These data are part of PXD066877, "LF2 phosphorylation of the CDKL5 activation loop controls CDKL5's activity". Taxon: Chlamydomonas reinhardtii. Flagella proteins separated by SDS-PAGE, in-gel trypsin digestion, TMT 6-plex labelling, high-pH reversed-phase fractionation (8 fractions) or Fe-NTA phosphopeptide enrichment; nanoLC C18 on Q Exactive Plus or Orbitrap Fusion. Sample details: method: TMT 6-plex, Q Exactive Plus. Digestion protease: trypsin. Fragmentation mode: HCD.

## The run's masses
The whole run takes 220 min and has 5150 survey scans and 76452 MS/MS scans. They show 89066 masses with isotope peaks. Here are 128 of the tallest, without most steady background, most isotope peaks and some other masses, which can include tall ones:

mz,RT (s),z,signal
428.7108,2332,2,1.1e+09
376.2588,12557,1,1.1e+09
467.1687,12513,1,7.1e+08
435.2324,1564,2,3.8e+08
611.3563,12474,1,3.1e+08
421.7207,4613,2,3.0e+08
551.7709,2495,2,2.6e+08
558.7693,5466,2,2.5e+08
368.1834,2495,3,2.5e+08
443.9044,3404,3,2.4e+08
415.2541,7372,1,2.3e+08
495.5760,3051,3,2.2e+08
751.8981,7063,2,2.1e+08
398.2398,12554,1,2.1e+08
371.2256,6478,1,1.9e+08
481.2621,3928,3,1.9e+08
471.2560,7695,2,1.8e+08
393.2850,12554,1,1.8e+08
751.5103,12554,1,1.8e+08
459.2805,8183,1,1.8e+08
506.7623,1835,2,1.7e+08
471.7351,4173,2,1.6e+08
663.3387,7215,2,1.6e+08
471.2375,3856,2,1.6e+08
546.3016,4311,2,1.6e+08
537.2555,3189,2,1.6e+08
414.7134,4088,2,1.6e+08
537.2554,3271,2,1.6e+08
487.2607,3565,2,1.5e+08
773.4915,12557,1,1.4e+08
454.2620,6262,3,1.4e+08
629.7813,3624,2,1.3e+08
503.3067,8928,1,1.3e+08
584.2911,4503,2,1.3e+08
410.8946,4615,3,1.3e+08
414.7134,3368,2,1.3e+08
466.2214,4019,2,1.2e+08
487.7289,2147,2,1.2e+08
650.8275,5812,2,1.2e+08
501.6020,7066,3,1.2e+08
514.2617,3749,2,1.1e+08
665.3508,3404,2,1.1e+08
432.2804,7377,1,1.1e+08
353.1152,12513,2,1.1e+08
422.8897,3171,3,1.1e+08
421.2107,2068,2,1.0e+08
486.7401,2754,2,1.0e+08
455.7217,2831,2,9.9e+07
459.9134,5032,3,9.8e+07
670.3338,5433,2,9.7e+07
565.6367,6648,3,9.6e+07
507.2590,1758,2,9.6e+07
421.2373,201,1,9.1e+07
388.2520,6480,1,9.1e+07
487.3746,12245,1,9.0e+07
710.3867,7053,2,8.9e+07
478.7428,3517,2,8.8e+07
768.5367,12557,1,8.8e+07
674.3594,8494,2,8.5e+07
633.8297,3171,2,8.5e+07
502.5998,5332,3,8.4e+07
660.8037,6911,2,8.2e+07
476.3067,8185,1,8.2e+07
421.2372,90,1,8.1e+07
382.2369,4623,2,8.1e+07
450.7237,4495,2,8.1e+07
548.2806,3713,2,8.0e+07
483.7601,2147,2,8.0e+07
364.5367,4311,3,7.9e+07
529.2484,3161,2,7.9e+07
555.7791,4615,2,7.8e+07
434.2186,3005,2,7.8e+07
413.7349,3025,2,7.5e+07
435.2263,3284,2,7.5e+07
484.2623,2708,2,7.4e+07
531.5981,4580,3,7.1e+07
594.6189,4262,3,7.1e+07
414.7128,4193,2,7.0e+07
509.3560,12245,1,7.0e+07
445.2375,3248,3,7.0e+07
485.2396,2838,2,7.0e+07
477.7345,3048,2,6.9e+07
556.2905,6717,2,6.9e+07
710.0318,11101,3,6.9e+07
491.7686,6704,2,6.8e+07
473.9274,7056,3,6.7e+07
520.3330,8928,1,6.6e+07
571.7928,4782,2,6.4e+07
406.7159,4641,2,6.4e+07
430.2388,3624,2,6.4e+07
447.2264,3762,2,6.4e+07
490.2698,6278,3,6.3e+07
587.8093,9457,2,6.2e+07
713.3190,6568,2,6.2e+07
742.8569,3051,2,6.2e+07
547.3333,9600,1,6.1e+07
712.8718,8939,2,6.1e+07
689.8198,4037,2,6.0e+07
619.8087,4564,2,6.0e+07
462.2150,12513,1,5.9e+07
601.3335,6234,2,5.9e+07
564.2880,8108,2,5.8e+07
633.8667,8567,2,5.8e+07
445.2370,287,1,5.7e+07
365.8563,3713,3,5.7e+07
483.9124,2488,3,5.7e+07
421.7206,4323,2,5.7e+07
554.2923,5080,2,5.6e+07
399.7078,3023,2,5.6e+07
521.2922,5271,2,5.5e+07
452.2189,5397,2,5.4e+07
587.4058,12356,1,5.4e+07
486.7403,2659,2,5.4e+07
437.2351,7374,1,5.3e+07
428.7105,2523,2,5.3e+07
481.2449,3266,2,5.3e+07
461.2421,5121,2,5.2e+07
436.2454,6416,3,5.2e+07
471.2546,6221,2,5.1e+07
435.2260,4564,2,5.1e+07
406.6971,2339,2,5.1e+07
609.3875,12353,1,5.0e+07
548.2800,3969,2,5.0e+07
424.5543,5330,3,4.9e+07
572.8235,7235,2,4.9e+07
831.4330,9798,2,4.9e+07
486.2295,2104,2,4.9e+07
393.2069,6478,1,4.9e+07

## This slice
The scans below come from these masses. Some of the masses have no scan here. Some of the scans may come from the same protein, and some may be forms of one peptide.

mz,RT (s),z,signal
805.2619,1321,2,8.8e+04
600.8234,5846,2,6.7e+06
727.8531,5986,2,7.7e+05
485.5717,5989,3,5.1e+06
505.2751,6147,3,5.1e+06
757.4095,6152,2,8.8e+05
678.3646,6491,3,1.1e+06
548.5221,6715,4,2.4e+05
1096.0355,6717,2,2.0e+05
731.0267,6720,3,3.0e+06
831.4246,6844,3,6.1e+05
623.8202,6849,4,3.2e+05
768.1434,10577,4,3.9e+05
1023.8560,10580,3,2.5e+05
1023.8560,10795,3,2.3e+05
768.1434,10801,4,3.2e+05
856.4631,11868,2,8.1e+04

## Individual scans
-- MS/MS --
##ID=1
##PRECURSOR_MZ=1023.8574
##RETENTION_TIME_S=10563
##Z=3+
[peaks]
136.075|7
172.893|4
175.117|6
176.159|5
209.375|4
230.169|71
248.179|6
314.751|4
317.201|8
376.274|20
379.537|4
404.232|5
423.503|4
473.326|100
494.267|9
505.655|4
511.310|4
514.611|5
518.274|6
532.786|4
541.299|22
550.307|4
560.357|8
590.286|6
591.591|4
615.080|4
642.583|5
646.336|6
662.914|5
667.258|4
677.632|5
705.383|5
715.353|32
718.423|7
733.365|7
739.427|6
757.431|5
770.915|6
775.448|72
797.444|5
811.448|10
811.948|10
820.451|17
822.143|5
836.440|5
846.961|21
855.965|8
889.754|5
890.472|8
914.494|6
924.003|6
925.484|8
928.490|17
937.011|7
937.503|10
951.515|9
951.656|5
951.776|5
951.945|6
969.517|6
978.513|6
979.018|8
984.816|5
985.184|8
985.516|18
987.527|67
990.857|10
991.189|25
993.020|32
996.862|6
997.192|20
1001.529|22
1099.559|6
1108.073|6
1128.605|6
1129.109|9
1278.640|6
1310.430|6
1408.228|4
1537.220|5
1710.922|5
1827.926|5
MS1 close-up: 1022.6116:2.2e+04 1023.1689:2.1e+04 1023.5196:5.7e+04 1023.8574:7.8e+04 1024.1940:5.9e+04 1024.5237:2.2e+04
Labelled peaks: 376.274 y1 +K(+229.16), 473.326 y2 +P, 560.357 y3 +S, 317.201 b1 +(+229.16)-S, 404.232 b2 +S, 518.274 b3 +N, 646.336 b4 +Q, 733.365 b5 +S, 550.307 b8²⁺ +PLR, 770.915 b13²⁺, 820.451 b14²⁺ +V, 1710.922 b15 +A, 855.965 b15²⁺, 937.503 b16²⁺ +Y, 1001.529 b17²⁺ +Q, 757.431 y6-H3PO4, 969.517 y8-H3PO4, 715.353 b5-H2O, 925.484 b7-H2O, 541.299 b8-H2O²⁺, 811.448 b14-H2O²⁺, 846.961 b15-H2O²⁺, 928.490 b16-H2O²⁺, 993.020 b17-NH3²⁺, 990.857 p-H3PO4³⁺, 136.075 imm. Y, 230.169 tag ion, 811.948 b14-H2O²⁺+i, 991.189 p-H3PO4³⁺+i
Assignment: (+229.16)-SSNQSPLRPGSSLVAYQPN(+0.98)GGT(+79.97)SPK(+229.16) via the M+1 peak (prob. 0.60); (+229.16)-SSNQS(+79.97)PLRPGSSLVAYQPNGGTSPK(+229.16) via the M+2 peak (prob. 0.20); (+229.16)-SSNQSPLRPGSSLVAY(+79.97)QPNGGTSPK(+229.16) via the M+2 peak (prob. 0.05)
Source protein: Lebercilin domain-containing protein (CHLRE_14g612750v5, A0A2K3CXC7)

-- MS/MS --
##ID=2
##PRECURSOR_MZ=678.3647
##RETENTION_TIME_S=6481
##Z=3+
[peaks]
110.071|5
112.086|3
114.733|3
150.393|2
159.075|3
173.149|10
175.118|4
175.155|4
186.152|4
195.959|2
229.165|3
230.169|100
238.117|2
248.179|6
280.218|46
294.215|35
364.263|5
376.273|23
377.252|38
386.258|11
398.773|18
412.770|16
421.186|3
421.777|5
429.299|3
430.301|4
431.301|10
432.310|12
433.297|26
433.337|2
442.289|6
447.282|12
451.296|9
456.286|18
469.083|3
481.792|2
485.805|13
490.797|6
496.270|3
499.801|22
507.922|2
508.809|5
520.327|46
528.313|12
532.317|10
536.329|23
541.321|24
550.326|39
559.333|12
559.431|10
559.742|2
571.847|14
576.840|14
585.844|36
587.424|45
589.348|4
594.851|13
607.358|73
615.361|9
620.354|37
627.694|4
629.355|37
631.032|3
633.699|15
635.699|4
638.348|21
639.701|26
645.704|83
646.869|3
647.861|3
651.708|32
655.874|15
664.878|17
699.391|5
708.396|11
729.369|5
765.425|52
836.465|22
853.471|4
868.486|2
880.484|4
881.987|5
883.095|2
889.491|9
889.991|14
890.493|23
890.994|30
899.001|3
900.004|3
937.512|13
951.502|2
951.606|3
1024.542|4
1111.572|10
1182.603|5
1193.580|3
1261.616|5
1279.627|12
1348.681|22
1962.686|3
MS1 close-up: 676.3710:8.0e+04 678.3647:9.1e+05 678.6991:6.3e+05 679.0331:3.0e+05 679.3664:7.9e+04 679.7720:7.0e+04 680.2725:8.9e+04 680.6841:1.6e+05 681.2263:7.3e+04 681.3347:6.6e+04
Labelled peaks: 376.273 y1 +K(+229.16), 433.297 y2 +G, 520.327 y3 +S, 607.358 y4 +S, 765.425 y6 +SA, 836.465 y7 +A, 937.512 y8 +T, 1024.542 y9 +S, 1111.572 y10 +S, 1182.603 y11 +A, 587.424 b1 +(+229.16)-K(+229.16), 294.215 b1²⁺, 589.348 y4-H2O, 1348.681 y13-H3PO4, 377.252 b3-H3PO4²⁺, 412.770 b4-H3PO4²⁺, 456.286 b5-H3PO4²⁺, 496.270 b5-H2O²⁺, 499.801 b6-H3PO4²⁺, 550.326 b7-H3PO4²⁺, 585.844 b8-H3PO4²⁺, 629.355 b9-H3PO4²⁺, 664.878 b10-H3PO4²⁺, 708.396 b11-H3PO4²⁺, 559.431 a1, 645.704 p-H3PO4³⁺, 159.075 internal AS, 230.169 tag ion
Assignment: (+229.16)-K(+229.16)PS(+79.97)ASSTASASSGK(+229.16) (prob. 0.90)
Source protein: Lebercilin domain-containing protein (CHLRE_14g612750v5, A0A2K3CXC7)

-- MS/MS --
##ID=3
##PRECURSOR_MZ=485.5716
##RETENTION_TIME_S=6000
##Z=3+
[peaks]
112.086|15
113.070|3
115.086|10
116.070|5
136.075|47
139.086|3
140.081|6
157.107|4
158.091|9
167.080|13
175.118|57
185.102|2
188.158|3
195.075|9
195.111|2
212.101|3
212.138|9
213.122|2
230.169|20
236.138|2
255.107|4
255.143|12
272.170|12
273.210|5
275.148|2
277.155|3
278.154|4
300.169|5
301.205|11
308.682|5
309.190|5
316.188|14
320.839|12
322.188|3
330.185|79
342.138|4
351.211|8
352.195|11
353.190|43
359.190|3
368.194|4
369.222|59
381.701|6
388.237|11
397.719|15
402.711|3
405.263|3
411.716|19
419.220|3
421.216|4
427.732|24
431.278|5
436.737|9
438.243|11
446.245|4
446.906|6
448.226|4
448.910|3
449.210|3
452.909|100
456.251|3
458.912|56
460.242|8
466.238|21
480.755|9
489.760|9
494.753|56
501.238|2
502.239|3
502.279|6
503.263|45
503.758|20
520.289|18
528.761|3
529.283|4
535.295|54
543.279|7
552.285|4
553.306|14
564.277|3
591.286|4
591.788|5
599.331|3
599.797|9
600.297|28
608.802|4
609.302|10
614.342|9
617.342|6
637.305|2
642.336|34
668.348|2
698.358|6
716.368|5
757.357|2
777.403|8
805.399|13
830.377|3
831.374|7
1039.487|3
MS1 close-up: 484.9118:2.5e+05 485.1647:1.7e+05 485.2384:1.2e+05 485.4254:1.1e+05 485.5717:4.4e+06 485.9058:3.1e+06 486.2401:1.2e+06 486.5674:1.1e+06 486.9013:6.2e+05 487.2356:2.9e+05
Labelled peaks: 175.118 y1 +R, 272.170 y2 +P, 369.222 y3 +P, 301.205 b1 +(+229.16)-A, 388.237 b2 +S, 503.263 b3 +D, 330.185 b4²⁺ +R, 411.716 b5²⁺ +Y, 460.242 b6²⁺ +P, 157.107 y1-H2O, 158.091 y1-NH3, 255.143 y2-NH3, 351.211 y3-H2O, 352.195 y3-NH3, 438.243 y4-H3PO4, 535.295 y5-H3PO4, 698.358 y6-H3PO4, 427.732 y7-H3PO4²⁺, 528.761 y9-H3PO4²⁺, 642.336 b4-NH3, 805.399 b5-NH3, 402.711 b5-H2O²⁺, 494.753 b7-H3PO4²⁺, 543.279 b8-H3PO4²⁺, 273.210 a1, 452.909 p-H3PO4³⁺, 195.111 internal PP, 112.086 imm. R-NH3, 136.075 imm. Y, 230.169 tag ion
Assignment: (+229.16)-ASDRYPS(+79.97)PPR (prob. 0.99)
Source protein: Kinesin-like protein (CHLRE_09g386700v5, A0A2K3DCE9)

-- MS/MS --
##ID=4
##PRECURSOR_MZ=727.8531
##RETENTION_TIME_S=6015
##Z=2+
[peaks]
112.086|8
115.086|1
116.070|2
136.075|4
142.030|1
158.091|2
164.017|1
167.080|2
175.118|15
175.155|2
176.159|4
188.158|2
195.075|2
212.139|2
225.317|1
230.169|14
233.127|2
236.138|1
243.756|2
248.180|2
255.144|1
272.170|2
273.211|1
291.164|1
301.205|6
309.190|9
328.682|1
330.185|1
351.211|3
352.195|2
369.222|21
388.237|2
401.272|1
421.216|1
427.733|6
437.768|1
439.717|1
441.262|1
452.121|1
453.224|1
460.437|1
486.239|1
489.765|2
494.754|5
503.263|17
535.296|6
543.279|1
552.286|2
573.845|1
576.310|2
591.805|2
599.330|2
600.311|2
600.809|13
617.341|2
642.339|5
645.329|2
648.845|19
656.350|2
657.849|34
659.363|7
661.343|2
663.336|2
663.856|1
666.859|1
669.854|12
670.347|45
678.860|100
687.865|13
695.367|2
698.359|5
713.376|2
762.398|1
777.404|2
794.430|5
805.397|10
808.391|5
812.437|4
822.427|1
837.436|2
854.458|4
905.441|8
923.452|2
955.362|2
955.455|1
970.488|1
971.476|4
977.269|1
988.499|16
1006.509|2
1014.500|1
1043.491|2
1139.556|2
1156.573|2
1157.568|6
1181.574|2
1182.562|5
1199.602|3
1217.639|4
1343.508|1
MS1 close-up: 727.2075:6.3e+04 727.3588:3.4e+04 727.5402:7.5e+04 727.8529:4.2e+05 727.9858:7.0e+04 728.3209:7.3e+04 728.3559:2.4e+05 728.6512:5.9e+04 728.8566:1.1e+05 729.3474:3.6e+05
Same neutral mass as scan 3, in a different charge state and at about the same time. Shared peaks include that scan's b1, b2, b3, y1, y2 and y3.
Labelled peaks: 175.118 y1 +R, 272.170 y2 +P, 369.222 y3 +P, 301.205 b1 +(+229.16)-A, 388.237 b2 +S, 503.263 b3 +D, 659.363 b4 +R, 822.427 b5 +Y, 158.091 y1-NH3, 255.144 y2-NH3, 351.211 y3-H2O, 352.195 y3-NH3, 535.296 y5-H3PO4, 698.359 y6-H3PO4, 854.458 y7-H3PO4, 427.733 y7-H3PO4²⁺, 642.339 b4-NH3, 805.397 b5-NH3, 988.499 b7-H3PO4, 494.754 b7-H3PO4²⁺, 543.279 b8-H3PO4²⁺, 591.805 b9-H3PO4²⁺, 273.211 a1, 794.430 a5, 678.860 p-H3PO4²⁺, 112.086 imm. R-NH3, 136.075 imm. Y, 230.169 tag ion
Assignment: (+229.16)-ASDRYPS(+79.97)PPR (prob. 0.99)
Source protein: Kinesin-like protein (CHLRE_09g386700v5, A0A2K3DCE9)

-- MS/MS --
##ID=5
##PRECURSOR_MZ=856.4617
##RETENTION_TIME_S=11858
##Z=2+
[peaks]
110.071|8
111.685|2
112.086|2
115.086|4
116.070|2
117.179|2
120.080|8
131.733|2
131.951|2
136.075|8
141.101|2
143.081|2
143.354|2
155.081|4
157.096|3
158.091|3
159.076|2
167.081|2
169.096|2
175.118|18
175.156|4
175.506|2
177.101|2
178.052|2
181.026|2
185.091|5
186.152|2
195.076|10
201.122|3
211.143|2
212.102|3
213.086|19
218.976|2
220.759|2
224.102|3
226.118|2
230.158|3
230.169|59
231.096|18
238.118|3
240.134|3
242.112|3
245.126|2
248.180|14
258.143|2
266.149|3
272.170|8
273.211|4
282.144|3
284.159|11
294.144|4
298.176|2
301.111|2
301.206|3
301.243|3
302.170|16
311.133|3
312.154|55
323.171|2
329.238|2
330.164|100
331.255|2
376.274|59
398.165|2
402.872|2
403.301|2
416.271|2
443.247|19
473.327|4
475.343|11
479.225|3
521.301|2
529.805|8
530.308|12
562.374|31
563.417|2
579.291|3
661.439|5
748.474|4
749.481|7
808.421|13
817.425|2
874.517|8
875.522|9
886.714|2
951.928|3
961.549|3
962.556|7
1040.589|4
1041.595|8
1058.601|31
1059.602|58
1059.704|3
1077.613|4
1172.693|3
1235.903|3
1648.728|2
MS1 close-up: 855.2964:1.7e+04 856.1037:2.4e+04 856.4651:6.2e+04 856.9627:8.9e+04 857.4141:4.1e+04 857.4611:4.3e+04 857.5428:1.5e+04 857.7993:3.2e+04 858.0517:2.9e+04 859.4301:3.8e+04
Labelled peaks: 376.274 y1 +K(+229.16), 475.343 y2 +V, 562.374 y3 +S, 661.439 y4 +V, 748.474 y5 +S, 231.096 b2 +(+42.01)-ST, 330.164 b3 +V, 443.247 b4 +L, 874.517 y7-H3PO4, 961.549 y8-H3PO4, 1058.601 y9-H3PO4, 529.805 y9-H3PO4²⁺, 213.086 b2-H2O, 312.154 b3-H2O, 302.170 a3, 157.096 internal PS-CO, 167.081 internal PS-H2O, 185.091 internal PS, 201.122 internal TV, 211.143 internal LP, 224.102 internal PSG-H2O, 242.112 internal PSG, 298.176 internal LPS, 230.169 tag ion
Assignment: (+42.01)-STVLLPSGS(+79.97)SVSVK(+229.16) (prob. 0.80); (+42.01)-STVLLPS(+79.97)GSSVSVK(+229.16) (prob. 0.15)
Localization is not certain.
Source protein: Eukaryotic translation initiation factor 3 subunit F (CHLRE_16g654500v5, A0A2K3CT30)

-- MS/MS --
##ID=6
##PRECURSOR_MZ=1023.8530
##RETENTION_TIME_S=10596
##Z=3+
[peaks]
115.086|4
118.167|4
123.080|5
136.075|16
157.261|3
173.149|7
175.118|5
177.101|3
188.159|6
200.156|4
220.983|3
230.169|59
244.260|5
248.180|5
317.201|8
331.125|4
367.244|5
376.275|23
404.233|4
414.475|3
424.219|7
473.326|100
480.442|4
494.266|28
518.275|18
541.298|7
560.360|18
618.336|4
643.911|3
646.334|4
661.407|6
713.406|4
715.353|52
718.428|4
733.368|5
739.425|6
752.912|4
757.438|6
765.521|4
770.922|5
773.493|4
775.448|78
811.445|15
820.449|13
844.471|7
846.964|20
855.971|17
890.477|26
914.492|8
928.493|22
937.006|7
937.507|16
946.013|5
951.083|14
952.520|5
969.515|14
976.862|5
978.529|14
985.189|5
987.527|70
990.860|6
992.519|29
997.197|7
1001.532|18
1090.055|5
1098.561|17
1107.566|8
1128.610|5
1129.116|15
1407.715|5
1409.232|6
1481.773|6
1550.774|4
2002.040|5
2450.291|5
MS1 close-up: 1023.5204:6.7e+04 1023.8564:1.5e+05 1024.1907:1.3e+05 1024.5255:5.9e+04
Labelled peaks: 376.275 y1 +K(+229.16), 473.326 y2 +P, 560.360 y3 +S, 661.407 y4 +T, 718.428 y5 +G, 775.448 y6 +G, 890.477 y7 +N(+0.98), 987.527 y8 +P, 494.266 y8²⁺, 317.201 b1 +(+229.16)-S, 404.233 b2 +S, 518.275 b3 +N, 646.334 b4 +Q, 733.368 b5 +S, 770.922 b13²⁺, 820.449 b14²⁺ +V, 855.971 b15²⁺ +A, 757.438 y6-H2O, 969.515 y8-H2O, 1098.561 y9-NH3, 715.353 b5-H2O, 541.298 b8-H2O²⁺, 618.336 b10-H2O²⁺, 811.445 b14-H2O²⁺, 846.964 b15-H2O²⁺, 990.860 p-H3PO4³⁺, 331.125 internal N(+0.98)GGT, 367.244 internal PLR, 136.075 imm. Y, 230.169 tag ion
Assignment: (+229.16)-SSNQSPLRPGSSLVAY(+79.97)QPN(+0.98)GGTSPK(+229.16) via the M+1 peak (prob. 0.90)
Source protein: Lebercilin domain-containing protein (CHLRE_14g612750v5, A0A2K3CXC7)

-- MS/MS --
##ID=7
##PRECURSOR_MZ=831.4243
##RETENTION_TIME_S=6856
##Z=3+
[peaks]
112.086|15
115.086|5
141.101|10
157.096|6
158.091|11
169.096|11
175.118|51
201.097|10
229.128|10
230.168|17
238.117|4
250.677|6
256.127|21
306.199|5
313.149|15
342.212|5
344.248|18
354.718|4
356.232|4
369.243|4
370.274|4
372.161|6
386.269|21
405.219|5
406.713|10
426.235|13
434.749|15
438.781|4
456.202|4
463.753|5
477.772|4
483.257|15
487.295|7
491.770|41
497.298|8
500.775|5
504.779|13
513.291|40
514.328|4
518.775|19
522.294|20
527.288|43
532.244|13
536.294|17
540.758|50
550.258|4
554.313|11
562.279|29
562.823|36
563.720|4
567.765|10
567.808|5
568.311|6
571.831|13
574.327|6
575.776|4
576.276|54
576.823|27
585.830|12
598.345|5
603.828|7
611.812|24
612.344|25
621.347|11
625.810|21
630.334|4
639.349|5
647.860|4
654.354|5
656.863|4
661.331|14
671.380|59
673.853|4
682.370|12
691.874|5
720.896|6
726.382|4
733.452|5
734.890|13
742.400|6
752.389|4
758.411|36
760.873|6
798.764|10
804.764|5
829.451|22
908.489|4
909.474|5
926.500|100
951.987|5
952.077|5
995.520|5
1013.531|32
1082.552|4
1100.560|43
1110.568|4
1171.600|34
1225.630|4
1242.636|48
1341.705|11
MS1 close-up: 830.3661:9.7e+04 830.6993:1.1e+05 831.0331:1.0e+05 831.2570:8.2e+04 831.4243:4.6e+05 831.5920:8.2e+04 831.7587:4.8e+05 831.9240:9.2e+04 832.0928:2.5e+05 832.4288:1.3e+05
Labelled peaks: 175.118 y1 +R, 487.295 y5, 574.327 y6 +S, 671.380 y7 +P, 758.411 y8 +S, 829.451 y9 +A, 926.500 y10 +P, 463.753 y10²⁺, 1013.531 y11 +S, 1100.560 y12 +S, 1171.600 y13 +A, 1242.636 y14 +A, 1341.705 y15 +V, 386.269 b1 +(+229.16)-R, 540.758 b7²⁺, 576.276 b8²⁺ +A, 625.810 b9²⁺ +V, 661.331 b10²⁺ +A, 158.091 y1-NH3, 229.128 y2-NH3, 342.212 y3-NH3, 654.354 y7-NH3, 406.713 y9-NH3²⁺, 908.489 y10-H2O, 909.474 y10-NH3, 995.520 y11-H2O, 1082.552 y12-H2O, 306.199 b3-H3PO4²⁺, 434.749 b6-H3PO4²⁺, 491.770 b7-H3PO4²⁺, 532.244 b7-NH3²⁺, 527.288 b8-H3PO4²⁺, 567.765 b8-NH3²⁺, 576.823 b9-H3PO4²⁺, 612.344 b10-H3PO4²⁺, 647.860 b11-H3PO4²⁺, 734.890 b13-H3PO4²⁺, 798.764 p-H3PO4³⁺, 141.101 internal PA-CO, 169.096 internal PA, 238.117 internal SPA-H2O, 256.127 internal SPA, 313.149 internal PSGA, 426.235 internal PSGAL, 112.086 imm. R-NH3, 230.168 tag ion
Assignment: (+229.16)-RRS(+79.97)GAENAVAASSPASPSGALAR (prob. 0.99)
Source protein: EF-hand domain-containing protein (CHLRE_01g036150v5, A0A2K3E723)

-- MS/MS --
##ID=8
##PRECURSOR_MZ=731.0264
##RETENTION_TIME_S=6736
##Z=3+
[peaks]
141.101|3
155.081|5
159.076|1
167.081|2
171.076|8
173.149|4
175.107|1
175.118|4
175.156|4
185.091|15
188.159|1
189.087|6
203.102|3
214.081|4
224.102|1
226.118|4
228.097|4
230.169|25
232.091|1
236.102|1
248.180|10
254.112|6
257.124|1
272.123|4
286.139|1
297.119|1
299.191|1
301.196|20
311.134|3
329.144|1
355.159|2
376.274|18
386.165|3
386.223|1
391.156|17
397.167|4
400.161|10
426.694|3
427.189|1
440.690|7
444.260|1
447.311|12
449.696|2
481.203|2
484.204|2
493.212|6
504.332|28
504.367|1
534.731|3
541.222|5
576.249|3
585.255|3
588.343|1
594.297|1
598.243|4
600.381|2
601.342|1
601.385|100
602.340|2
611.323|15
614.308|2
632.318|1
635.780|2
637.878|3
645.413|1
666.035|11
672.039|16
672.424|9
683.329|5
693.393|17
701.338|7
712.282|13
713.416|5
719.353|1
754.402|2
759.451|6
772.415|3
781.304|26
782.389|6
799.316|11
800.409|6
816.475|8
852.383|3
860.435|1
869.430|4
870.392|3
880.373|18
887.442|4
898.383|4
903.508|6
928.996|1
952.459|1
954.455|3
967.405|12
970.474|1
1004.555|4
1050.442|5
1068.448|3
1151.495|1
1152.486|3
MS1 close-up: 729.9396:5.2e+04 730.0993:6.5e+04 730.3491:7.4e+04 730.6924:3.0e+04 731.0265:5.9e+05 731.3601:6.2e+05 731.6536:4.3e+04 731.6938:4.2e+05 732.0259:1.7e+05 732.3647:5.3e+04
Labelled peaks: 376.274 y1 +K(+229.16), 447.311 y2 +A, 504.332 y3 +G, 601.385 y4 +P, 301.196 y4²⁺, 672.424 y5 +A, 759.451 y6 +S, 816.475 y7 +G, 903.508 y8 +S, 1004.555 y9 +T, 397.167 b1 +(+229.16)-S(+79.97), 484.204 b2 +S, 541.222 b3 +G, 598.243 b4 +G, 712.282 b5 +N, 799.316 b6 +S, 898.383 b7 +V, 386.223 b2-H3PO4, 614.308 b5-H3PO4, 701.338 b6-H3PO4, 781.304 b6-H2O, 800.409 b7-H3PO4, 880.373 b7-H2O, 887.442 b8-H3PO4, 967.405 b8-H2O, 1068.448 b9-H2O, 870.392 a7, 155.081 internal PG, 159.076 internal SA, 171.076 internal ST-H2O, 175.107 internal TT-CO, 185.091 internal TT-H2O, 189.087 internal ST, 203.102 internal TT, 214.081 internal SGS-H2O, 226.118 internal APG, 232.091 internal SGS, 230.169 tag ion
Assignment: (+229.16)-S(+79.97)SGGNSVSTTTSGSAPGAK(+229.16) (prob. 0.90); (+229.16)-SS(+79.97)GGNSVSTTTSGSAPGAK(+229.16) (prob. 0.05)
Localization is not certain.
Source protein: EF-hand domain-containing protein (CHLRE_01g036150v5, A0A2K3E723)

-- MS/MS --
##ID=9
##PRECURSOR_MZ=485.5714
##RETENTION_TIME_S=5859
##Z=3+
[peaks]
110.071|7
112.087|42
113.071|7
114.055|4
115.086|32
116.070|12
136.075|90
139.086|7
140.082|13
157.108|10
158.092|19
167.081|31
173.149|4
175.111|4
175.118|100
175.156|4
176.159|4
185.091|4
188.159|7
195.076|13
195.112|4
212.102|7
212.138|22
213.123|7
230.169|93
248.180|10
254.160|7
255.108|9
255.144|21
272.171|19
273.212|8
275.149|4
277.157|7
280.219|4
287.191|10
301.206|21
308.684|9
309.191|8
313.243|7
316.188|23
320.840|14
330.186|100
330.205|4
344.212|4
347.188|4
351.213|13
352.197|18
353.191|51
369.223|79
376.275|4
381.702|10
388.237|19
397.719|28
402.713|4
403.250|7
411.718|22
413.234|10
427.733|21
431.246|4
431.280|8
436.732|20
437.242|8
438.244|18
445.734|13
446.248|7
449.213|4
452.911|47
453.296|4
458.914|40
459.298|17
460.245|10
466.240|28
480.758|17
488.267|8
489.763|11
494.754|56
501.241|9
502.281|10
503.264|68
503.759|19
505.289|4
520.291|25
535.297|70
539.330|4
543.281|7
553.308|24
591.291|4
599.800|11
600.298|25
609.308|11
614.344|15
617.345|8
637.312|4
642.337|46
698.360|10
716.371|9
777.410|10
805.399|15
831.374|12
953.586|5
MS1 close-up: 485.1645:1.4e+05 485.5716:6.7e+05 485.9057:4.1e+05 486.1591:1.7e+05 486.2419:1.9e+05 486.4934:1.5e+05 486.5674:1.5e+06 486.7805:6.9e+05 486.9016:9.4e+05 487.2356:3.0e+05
The same precursor as scan 3, but 2 min earlier. Recurring here: scan 3's b2, b3, b4²⁺, b5²⁺, b6²⁺, y1, y2 and y3.
Labelled peaks: 175.118 y1 +R, 272.171 y2 +P, 369.223 y3 +P, 301.206 b1 +(+229.16)-A, 388.237 b2 +S, 503.264 b3 +D, 330.186 b4²⁺ +R, 411.718 b5²⁺ +Y, 460.245 b6²⁺ +P, 157.108 y1-H2O, 158.092 y1-NH3, 254.160 y2-H2O, 255.144 y2-NH3, 351.213 y3-H2O, 352.197 y3-NH3, 438.244 y4-H3PO4, 535.297 y5-H3PO4, 698.360 y6-H3PO4, 427.733 y7-H3PO4²⁺, 642.337 b4-NH3, 805.399 b5-NH3, 402.713 b5-H2O²⁺, 494.754 b7-H3PO4²⁺, 543.281 b8-H3PO4²⁺, 273.212 a1, 452.911 p-H3PO4³⁺, 195.112 internal PP, 112.087 imm. R-NH3, 136.075 imm. Y, 230.169 tag ion
Assignment: (+229.16)-ASDRYPS(+79.97)PPR (prob. 0.99)
Source protein: Kinesin-like protein (CHLRE_09g386700v5, A0A2K3DCE9)

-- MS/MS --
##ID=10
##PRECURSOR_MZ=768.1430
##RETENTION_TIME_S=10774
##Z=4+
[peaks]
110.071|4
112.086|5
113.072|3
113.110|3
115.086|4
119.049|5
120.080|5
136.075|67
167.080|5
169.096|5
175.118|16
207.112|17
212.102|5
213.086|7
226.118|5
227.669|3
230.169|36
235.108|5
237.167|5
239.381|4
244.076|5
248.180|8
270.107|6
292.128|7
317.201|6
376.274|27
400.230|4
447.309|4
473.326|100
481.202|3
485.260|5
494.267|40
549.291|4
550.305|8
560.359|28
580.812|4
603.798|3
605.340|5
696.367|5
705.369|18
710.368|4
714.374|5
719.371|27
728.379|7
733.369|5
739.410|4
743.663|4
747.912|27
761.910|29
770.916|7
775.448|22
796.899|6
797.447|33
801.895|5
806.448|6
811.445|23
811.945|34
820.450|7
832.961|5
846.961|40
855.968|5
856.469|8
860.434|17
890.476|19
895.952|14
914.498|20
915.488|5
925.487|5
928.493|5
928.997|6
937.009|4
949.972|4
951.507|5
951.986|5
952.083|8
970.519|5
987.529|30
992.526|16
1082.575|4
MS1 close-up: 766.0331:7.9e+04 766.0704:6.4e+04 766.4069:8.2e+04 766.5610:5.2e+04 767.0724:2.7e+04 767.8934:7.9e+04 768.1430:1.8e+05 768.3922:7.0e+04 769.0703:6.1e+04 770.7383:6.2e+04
Labelled peaks: 376.274 y1 +K(+229.16), 473.326 y2 +P, 237.167 y2²⁺, 560.359 y3 +S, 775.448 y6 +GGT, 890.476 y7 +N(+0.98), 987.529 y8 +P, 494.267 y8²⁺, 317.201 b1 +(+229.16)-S, 733.369 b5, 550.305 b8²⁺ +PLR, 714.374 b12²⁺, 770.916 b13²⁺ +L, 820.450 b14²⁺ +V, 855.968 b15²⁺ +A, 485.260 y8-H2O²⁺, 549.291 y9-H2O²⁺, 925.487 b7-H2O, 1082.575 b8-NH3, 705.369 b12-H2O²⁺, 761.910 b13-H2O²⁺, 811.445 b14-H2O²⁺, 846.961 b15-H2O²⁺, 213.086 internal PN(+0.98), 226.118 internal QP, 270.107 internal PN(+0.98)G, 112.086 imm. R-NH3, 136.075 imm. Y, 230.169 tag ion, 811.945 b14-H2O²⁺+i, 856.469 b15²⁺+i
Assignment: (+229.16)-SSNQSPLRPGSSLVAY(+79.97)QPN(+0.98)GGTSPK(+229.16) via the M+1 peak (prob. 0.90)
Source protein: Lebercilin domain-containing protein (CHLRE_14g612750v5, A0A2K3CXC7)

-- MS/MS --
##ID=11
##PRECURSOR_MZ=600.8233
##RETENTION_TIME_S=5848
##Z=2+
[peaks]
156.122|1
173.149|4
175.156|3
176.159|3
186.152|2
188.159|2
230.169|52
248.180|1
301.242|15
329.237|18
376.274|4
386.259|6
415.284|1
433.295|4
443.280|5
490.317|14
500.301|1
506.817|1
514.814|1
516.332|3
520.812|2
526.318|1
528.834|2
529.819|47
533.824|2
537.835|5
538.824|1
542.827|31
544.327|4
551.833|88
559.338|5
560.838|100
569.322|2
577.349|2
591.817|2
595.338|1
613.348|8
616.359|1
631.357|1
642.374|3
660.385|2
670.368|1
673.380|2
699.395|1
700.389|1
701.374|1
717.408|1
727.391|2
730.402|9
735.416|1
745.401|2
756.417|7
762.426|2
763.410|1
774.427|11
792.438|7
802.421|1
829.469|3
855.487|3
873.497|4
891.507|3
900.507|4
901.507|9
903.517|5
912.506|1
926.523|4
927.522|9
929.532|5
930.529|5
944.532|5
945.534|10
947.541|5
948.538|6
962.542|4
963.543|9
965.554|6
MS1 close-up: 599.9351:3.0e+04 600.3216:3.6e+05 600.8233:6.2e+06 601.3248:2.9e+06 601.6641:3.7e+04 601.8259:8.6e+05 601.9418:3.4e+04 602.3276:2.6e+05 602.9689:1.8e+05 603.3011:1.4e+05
Labelled peaks: 376.274 y1 +K(+229.16), 433.295 y2 +G, 490.317 y3 +G, 329.237 b1 +(+229.16)-V, 386.259 b2 +G, 443.280 b3 +G, 544.327 b4 +T, 559.338 y4-H3PO4, 660.385 y5-H3PO4, 717.408 y6-H3PO4, 774.427 y7-H3PO4, 526.318 b4-H2O, 613.348 b5-H3PO4, 670.368 b6-H3PO4, 727.391 b7-H3PO4, 301.242 a1, 415.284 a3, 516.332 a4, 551.833 p-H3PO4²⁺, 591.817 p-H2O²⁺, 230.169 tag ion
Assignment: (+229.16)-VGGTS(+79.97)GGK(+229.16) (prob. 0.90); (+229.16)-VGGT(+79.97)SGGK(+229.16) (prob. 0.10)
Localization is not certain.
Source protein: Lebercilin domain-containing protein (CHLRE_14g612750v5, A0A2K3CXC7)

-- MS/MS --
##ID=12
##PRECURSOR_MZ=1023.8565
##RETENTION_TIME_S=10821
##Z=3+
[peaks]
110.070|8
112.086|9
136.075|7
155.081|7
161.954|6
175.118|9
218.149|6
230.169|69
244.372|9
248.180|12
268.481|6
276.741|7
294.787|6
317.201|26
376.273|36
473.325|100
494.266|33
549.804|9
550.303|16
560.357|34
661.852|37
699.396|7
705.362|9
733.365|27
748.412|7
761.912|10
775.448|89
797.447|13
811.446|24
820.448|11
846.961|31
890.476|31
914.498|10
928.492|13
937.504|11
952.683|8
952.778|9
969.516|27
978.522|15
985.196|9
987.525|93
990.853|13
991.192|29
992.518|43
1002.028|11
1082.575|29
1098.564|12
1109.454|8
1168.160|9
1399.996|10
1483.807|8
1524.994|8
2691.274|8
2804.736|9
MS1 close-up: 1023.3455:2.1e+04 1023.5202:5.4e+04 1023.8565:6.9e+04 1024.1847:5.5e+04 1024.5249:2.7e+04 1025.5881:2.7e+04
Labelled peaks: 376.273 y1 +K(+229.16), 473.325 y2 +P, 560.357 y3 +S, 775.448 y6 +GGT, 890.476 y7 +N(+0.98), 987.525 y8 +P, 494.266 y8²⁺, 317.201 b1 +(+229.16)-S, 733.365 b5, 550.303 b8²⁺ +PLR, 820.448 b14²⁺, 969.516 y8-H2O, 1098.564 y9-NH3, 1082.575 b8-NH3, 661.852 b11-H2O²⁺, 705.362 b12-H2O²⁺, 761.912 b13-H2O²⁺, 811.446 b14-H2O²⁺, 846.961 b15-H2O²⁺, 990.853 p-H3PO4³⁺, 155.081 internal PG, 112.086 imm. R-NH3, 136.075 imm. Y, 230.169 tag ion, 991.192 p-H3PO4³⁺+i
Assignment: (+229.16)-SSNQSPLRPGSSLVAY(+79.97)QPN(+0.98)GGTSPK(+229.16) via the M+1 peak (prob. 0.50); (+229.16)-SSNQSPLRPGS(+79.97)SLVAYQPNGGTSPK(+229.16) via the M+2 peak (prob. 0.40)
Source protein: Lebercilin domain-containing protein (CHLRE_14g612750v5, A0A2K3CXC7)

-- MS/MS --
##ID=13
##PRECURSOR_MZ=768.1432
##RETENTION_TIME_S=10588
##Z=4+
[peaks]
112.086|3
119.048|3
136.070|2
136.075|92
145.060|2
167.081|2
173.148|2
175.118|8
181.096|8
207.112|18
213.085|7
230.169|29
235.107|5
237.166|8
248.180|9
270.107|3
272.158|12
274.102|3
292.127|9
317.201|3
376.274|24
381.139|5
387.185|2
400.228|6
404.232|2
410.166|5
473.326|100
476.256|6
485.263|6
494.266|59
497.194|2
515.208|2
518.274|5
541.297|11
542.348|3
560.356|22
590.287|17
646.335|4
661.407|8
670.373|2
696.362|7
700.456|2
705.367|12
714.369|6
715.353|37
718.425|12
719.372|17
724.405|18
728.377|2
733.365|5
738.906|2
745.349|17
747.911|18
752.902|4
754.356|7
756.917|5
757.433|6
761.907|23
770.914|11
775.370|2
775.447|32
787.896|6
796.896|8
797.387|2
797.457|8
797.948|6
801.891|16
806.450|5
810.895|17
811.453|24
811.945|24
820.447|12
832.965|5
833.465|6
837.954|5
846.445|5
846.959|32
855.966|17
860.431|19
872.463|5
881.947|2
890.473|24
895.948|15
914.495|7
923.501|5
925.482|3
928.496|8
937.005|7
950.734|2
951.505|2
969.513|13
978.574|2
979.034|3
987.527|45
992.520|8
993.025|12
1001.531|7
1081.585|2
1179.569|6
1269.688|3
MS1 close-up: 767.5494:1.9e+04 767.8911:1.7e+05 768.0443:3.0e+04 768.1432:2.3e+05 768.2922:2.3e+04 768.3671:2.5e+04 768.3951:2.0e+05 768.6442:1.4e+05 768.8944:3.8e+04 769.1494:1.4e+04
Labelled peaks: 376.274 y1 +K(+229.16), 473.326 y2 +P, 237.166 y2²⁺, 560.356 y3 +S, 661.407 y4 +T, 718.425 y5 +G, 775.447 y6 +G, 890.473 y7 +N(+0.98), 987.527 y8 +P, 494.266 y8²⁺, 317.201 b1 +(+229.16)-S, 404.232 b2 +S, 518.274 b3 +N, 646.335 b4 +Q, 1179.569 b8, 590.287 b8²⁺, 754.356 b12²⁺, 810.895 b13²⁺ +L, 860.431 b14²⁺ +V, 895.948 b15²⁺ +A, 542.348 y3-H2O, 757.433 y6-H2O, 872.463 y7-H2O, 969.513 y8-H2O, 485.263 y8-H2O²⁺, 715.353 b5-H3PO4, 925.482 b7-H3PO4, 1081.585 b8-H3PO4, 541.297 b8-H3PO4²⁺, 705.367 b12-H3PO4²⁺, 745.349 b12-H2O²⁺, 761.907 b13-H3PO4²⁺, 801.891 b13-H2O²⁺, 846.959 b15-H3PO4²⁺, 928.496 b16-H3PO4²⁺, 992.520 b17-H3PO4²⁺, 145.060 internal GS, 207.112 internal AY-CO, 213.085 internal PN(+0.98), 235.107 internal AY, 270.107 internal PN(+0.98)G, 292.127 internal YQ, 515.208 internal PN(+0.98)GGTS, 112.086 imm. R-NH3, 136.075 imm. Y, 230.169 tag ion, 993.025 b17-H3PO4²⁺+i
Assignment: (+229.16)-SSNQS(+79.97)PLRPGSSLVAYQPN(+0.98)GGTSPK(+229.16) via the M+1 peak (prob. 0.90)
Source protein: Lebercilin domain-containing protein (CHLRE_14g612750v5, A0A2K3CXC7)

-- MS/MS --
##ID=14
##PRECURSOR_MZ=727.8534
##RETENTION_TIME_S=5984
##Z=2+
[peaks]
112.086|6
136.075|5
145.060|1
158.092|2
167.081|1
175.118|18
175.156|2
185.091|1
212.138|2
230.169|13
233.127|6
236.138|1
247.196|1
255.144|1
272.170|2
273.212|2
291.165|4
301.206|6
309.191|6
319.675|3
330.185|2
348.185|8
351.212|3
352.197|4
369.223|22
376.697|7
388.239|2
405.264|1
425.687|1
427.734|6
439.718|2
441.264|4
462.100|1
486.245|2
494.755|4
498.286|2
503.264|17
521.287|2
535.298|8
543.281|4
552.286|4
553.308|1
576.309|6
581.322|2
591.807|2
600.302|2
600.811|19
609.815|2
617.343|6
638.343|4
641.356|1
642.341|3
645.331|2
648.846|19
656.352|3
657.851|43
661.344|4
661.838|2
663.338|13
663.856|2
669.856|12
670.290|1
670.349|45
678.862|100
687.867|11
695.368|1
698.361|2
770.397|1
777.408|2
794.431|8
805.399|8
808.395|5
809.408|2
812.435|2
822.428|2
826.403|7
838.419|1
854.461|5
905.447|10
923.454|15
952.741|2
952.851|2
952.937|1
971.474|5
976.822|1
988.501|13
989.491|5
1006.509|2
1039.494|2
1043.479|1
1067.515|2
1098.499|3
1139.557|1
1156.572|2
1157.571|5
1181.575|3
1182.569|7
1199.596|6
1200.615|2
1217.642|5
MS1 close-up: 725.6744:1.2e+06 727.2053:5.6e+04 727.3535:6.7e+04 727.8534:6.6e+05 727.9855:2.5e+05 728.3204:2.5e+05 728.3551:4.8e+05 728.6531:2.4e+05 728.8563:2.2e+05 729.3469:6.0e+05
Same neutral mass as scan 9, in a different charge state, but 2 min later. The peaks in common include that scan's b1, b2, b3, y1, y2 and y3.
Labelled peaks: 175.118 y1 +R, 272.170 y2 +P, 369.223 y3 +P, 301.206 b1 +(+229.16)-A, 388.239 b2 +S, 503.264 b3 +D, 822.428 b5 +RY, 158.092 y1-NH3, 255.144 y2-NH3, 351.212 y3-H2O, 352.197 y3-NH3, 535.298 y5-H3PO4, 698.361 y6-H3PO4, 854.461 y7-H3PO4, 427.734 y7-H3PO4²⁺, 641.356 b4-H2O, 642.341 b4-NH3, 805.399 b5-NH3, 988.501 b7-H3PO4, 494.755 b7-H3PO4²⁺, 543.281 b8-H3PO4²⁺, 591.807 b9-H3PO4²⁺, 273.212 a1, 794.431 a5, 678.862 p-H3PO4²⁺, 112.086 imm. R-NH3, 136.075 imm. Y, 230.169 tag ion
Assignment: (+229.16)-ASDRYPS(+79.97)PPR (prob. 0.99)
Source protein: Kinesin-like protein (CHLRE_09g386700v5, A0A2K3DCE9)

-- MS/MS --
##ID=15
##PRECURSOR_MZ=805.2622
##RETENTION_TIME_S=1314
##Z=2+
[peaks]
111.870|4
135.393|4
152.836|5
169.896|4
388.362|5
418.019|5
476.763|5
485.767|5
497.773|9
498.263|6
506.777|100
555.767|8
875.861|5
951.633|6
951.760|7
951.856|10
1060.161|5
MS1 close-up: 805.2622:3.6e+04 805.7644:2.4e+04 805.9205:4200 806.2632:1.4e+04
Labelled peaks: no assignments
Assignment: unknown

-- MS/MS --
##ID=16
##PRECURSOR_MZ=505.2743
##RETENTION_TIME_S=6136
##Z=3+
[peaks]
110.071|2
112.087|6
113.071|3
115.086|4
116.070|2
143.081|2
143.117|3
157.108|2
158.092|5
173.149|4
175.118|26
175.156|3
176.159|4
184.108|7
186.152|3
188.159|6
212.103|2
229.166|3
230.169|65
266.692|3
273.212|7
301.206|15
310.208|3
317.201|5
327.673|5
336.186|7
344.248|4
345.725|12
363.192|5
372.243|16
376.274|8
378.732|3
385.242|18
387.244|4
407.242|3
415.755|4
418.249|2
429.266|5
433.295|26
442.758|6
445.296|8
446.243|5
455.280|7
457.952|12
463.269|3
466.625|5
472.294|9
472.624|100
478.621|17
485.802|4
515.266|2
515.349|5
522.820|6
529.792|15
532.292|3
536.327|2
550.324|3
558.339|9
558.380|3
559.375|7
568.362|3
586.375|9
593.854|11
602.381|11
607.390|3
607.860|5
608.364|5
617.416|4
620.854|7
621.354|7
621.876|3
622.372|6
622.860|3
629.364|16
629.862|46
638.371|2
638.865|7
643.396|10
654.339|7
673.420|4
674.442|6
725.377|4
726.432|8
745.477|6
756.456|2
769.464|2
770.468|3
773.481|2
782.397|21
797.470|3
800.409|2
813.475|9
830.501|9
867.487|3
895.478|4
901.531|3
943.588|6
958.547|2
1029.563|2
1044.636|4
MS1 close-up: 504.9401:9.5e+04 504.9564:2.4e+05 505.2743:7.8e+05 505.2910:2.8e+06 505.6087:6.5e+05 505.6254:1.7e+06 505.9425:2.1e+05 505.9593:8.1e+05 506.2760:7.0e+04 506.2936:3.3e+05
Labelled peaks: 376.274 y1 +K(+229.16), 433.295 y2 +G, 617.416 y4 +LA, 674.442 y5 +G, 745.477 y6 +A, 317.201 b1 +(+229.16)-S, 446.243 b2 +E, 485.802 y8-H3PO4²⁺, 550.324 y9-H3PO4²⁺, 515.266 b3-H3PO4, 336.186 b4-H3PO4²⁺, 418.249 a2, 112.087 imm. R-NH3, 230.169 tag ion
Assignment: (+229.16)-SES(+79.97)RAGLAGK(+229.16) (prob. 0.99)
Source protein: Uncharacterized protein (CHLRE_03g188001v5, A0A2K3DY55)

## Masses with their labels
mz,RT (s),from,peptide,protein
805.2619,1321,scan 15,no label,-
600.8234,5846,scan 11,(+229.16)-VGGTS(+79.97)GGK(+229.16) (site uncertain),Lebercilin domain-containing protein (A0A2K3CXC7)
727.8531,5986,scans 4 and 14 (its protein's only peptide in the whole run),(+229.16)-ASDRYPS(+79.97)PPR,Kinesin-like protein (A0A2K3DCE9) (rests on one peptide)
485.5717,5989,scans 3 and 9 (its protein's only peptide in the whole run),(+229.16)-ASDRYPS(+79.97)PPR,Kinesin-like protein (A0A2K3DCE9) (rests on one peptide)
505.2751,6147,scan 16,(+229.16)-SES(+79.97)RAGLAGK(+229.16),Uncharacterized protein (A0A2K3DY55)
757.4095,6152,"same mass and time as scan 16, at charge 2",(+229.16)-SES(+79.97)RAGLAGK(+229.16),Uncharacterized protein (A0A2K3DY55)
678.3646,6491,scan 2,(+229.16)-K(+229.16)PS(+79.97)ASSTASASSGK(+229.16),Lebercilin domain-containing protein (A0A2K3CXC7)
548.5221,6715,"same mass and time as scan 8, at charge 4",(+229.16)-S(+79.97)SGGNSVSTTTSGSAPGAK(+229.16) (site uncertain),EF-hand domain-containing protein (A0A2K3E723)
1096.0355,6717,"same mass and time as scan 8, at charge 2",(+229.16)-S(+79.97)SGGNSVSTTTSGSAPGAK(+229.16) (site uncertain),EF-hand domain-containing protein (A0A2K3E723)
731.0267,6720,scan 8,(+229.16)-S(+79.97)SGGNSVSTTTSGSAPGAK(+229.16) (site uncertain),EF-hand domain-containing protein (A0A2K3E723)
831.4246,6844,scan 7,(+229.16)-RRS(+79.97)GAENAVAASSPASPSGALAR,EF-hand domain-containing protein (A0A2K3E723)
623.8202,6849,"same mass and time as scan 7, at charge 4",(+229.16)-RRS(+79.97)GAENAVAASSPASPSGALAR,EF-hand domain-containing protein (A0A2K3E723)
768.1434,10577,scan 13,(+229.16)-SSNQS(+79.97)PLRPGSSLVAYQPN(+0.98)GGTSPK(+229.16) via the M+1 peak,Lebercilin domain-containing protein (A0A2K3CXC7)
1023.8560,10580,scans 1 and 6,(+229.16)-SSNQSPLRPGSSLVAY(+79.97)QPN(+0.98)GGTSPK(+229.16) via the M+1 peak,Lebercilin domain-containing protein (A0A2K3CXC7)
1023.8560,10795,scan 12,(+229.16)-SSNQSPLRPGSSLVAY(+79.97)QPN(+0.98)GGTSPK(+229.16) via the M+1 peak (modification uncertain),Lebercilin domain-containing protein (A0A2K3CXC7)
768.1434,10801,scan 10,(+229.16)-SSNQSPLRPGSSLVAY(+79.97)QPN(+0.98)GGTSPK(+229.16) via the M+1 peak,Lebercilin domain-containing protein (A0A2K3CXC7)
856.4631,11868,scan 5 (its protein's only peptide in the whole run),(+42.01)-STVLLPSGS(+79.97)SVSVK(+229.16) (site uncertain),Eukaryotic translation initiation factor 3 subunit F (A0A2K3CT30) (rests on one peptide)

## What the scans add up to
- Scans 1, 2, 6, 10, 11, 12 and 13: 3 peptides of Lebercilin domain-containing protein (CHLRE_14g612750v5, A0A2K3CXC7). These scans cover residues 9-33, 547-554 and 571-584 of its 589 residues.
- Scans 7 and 8: 2 peptides of EF-hand domain-containing protein (CHLRE_01g036150v5, A0A2K3E723). These scans cover residues 138-160 and 235-253 of its 854 residues.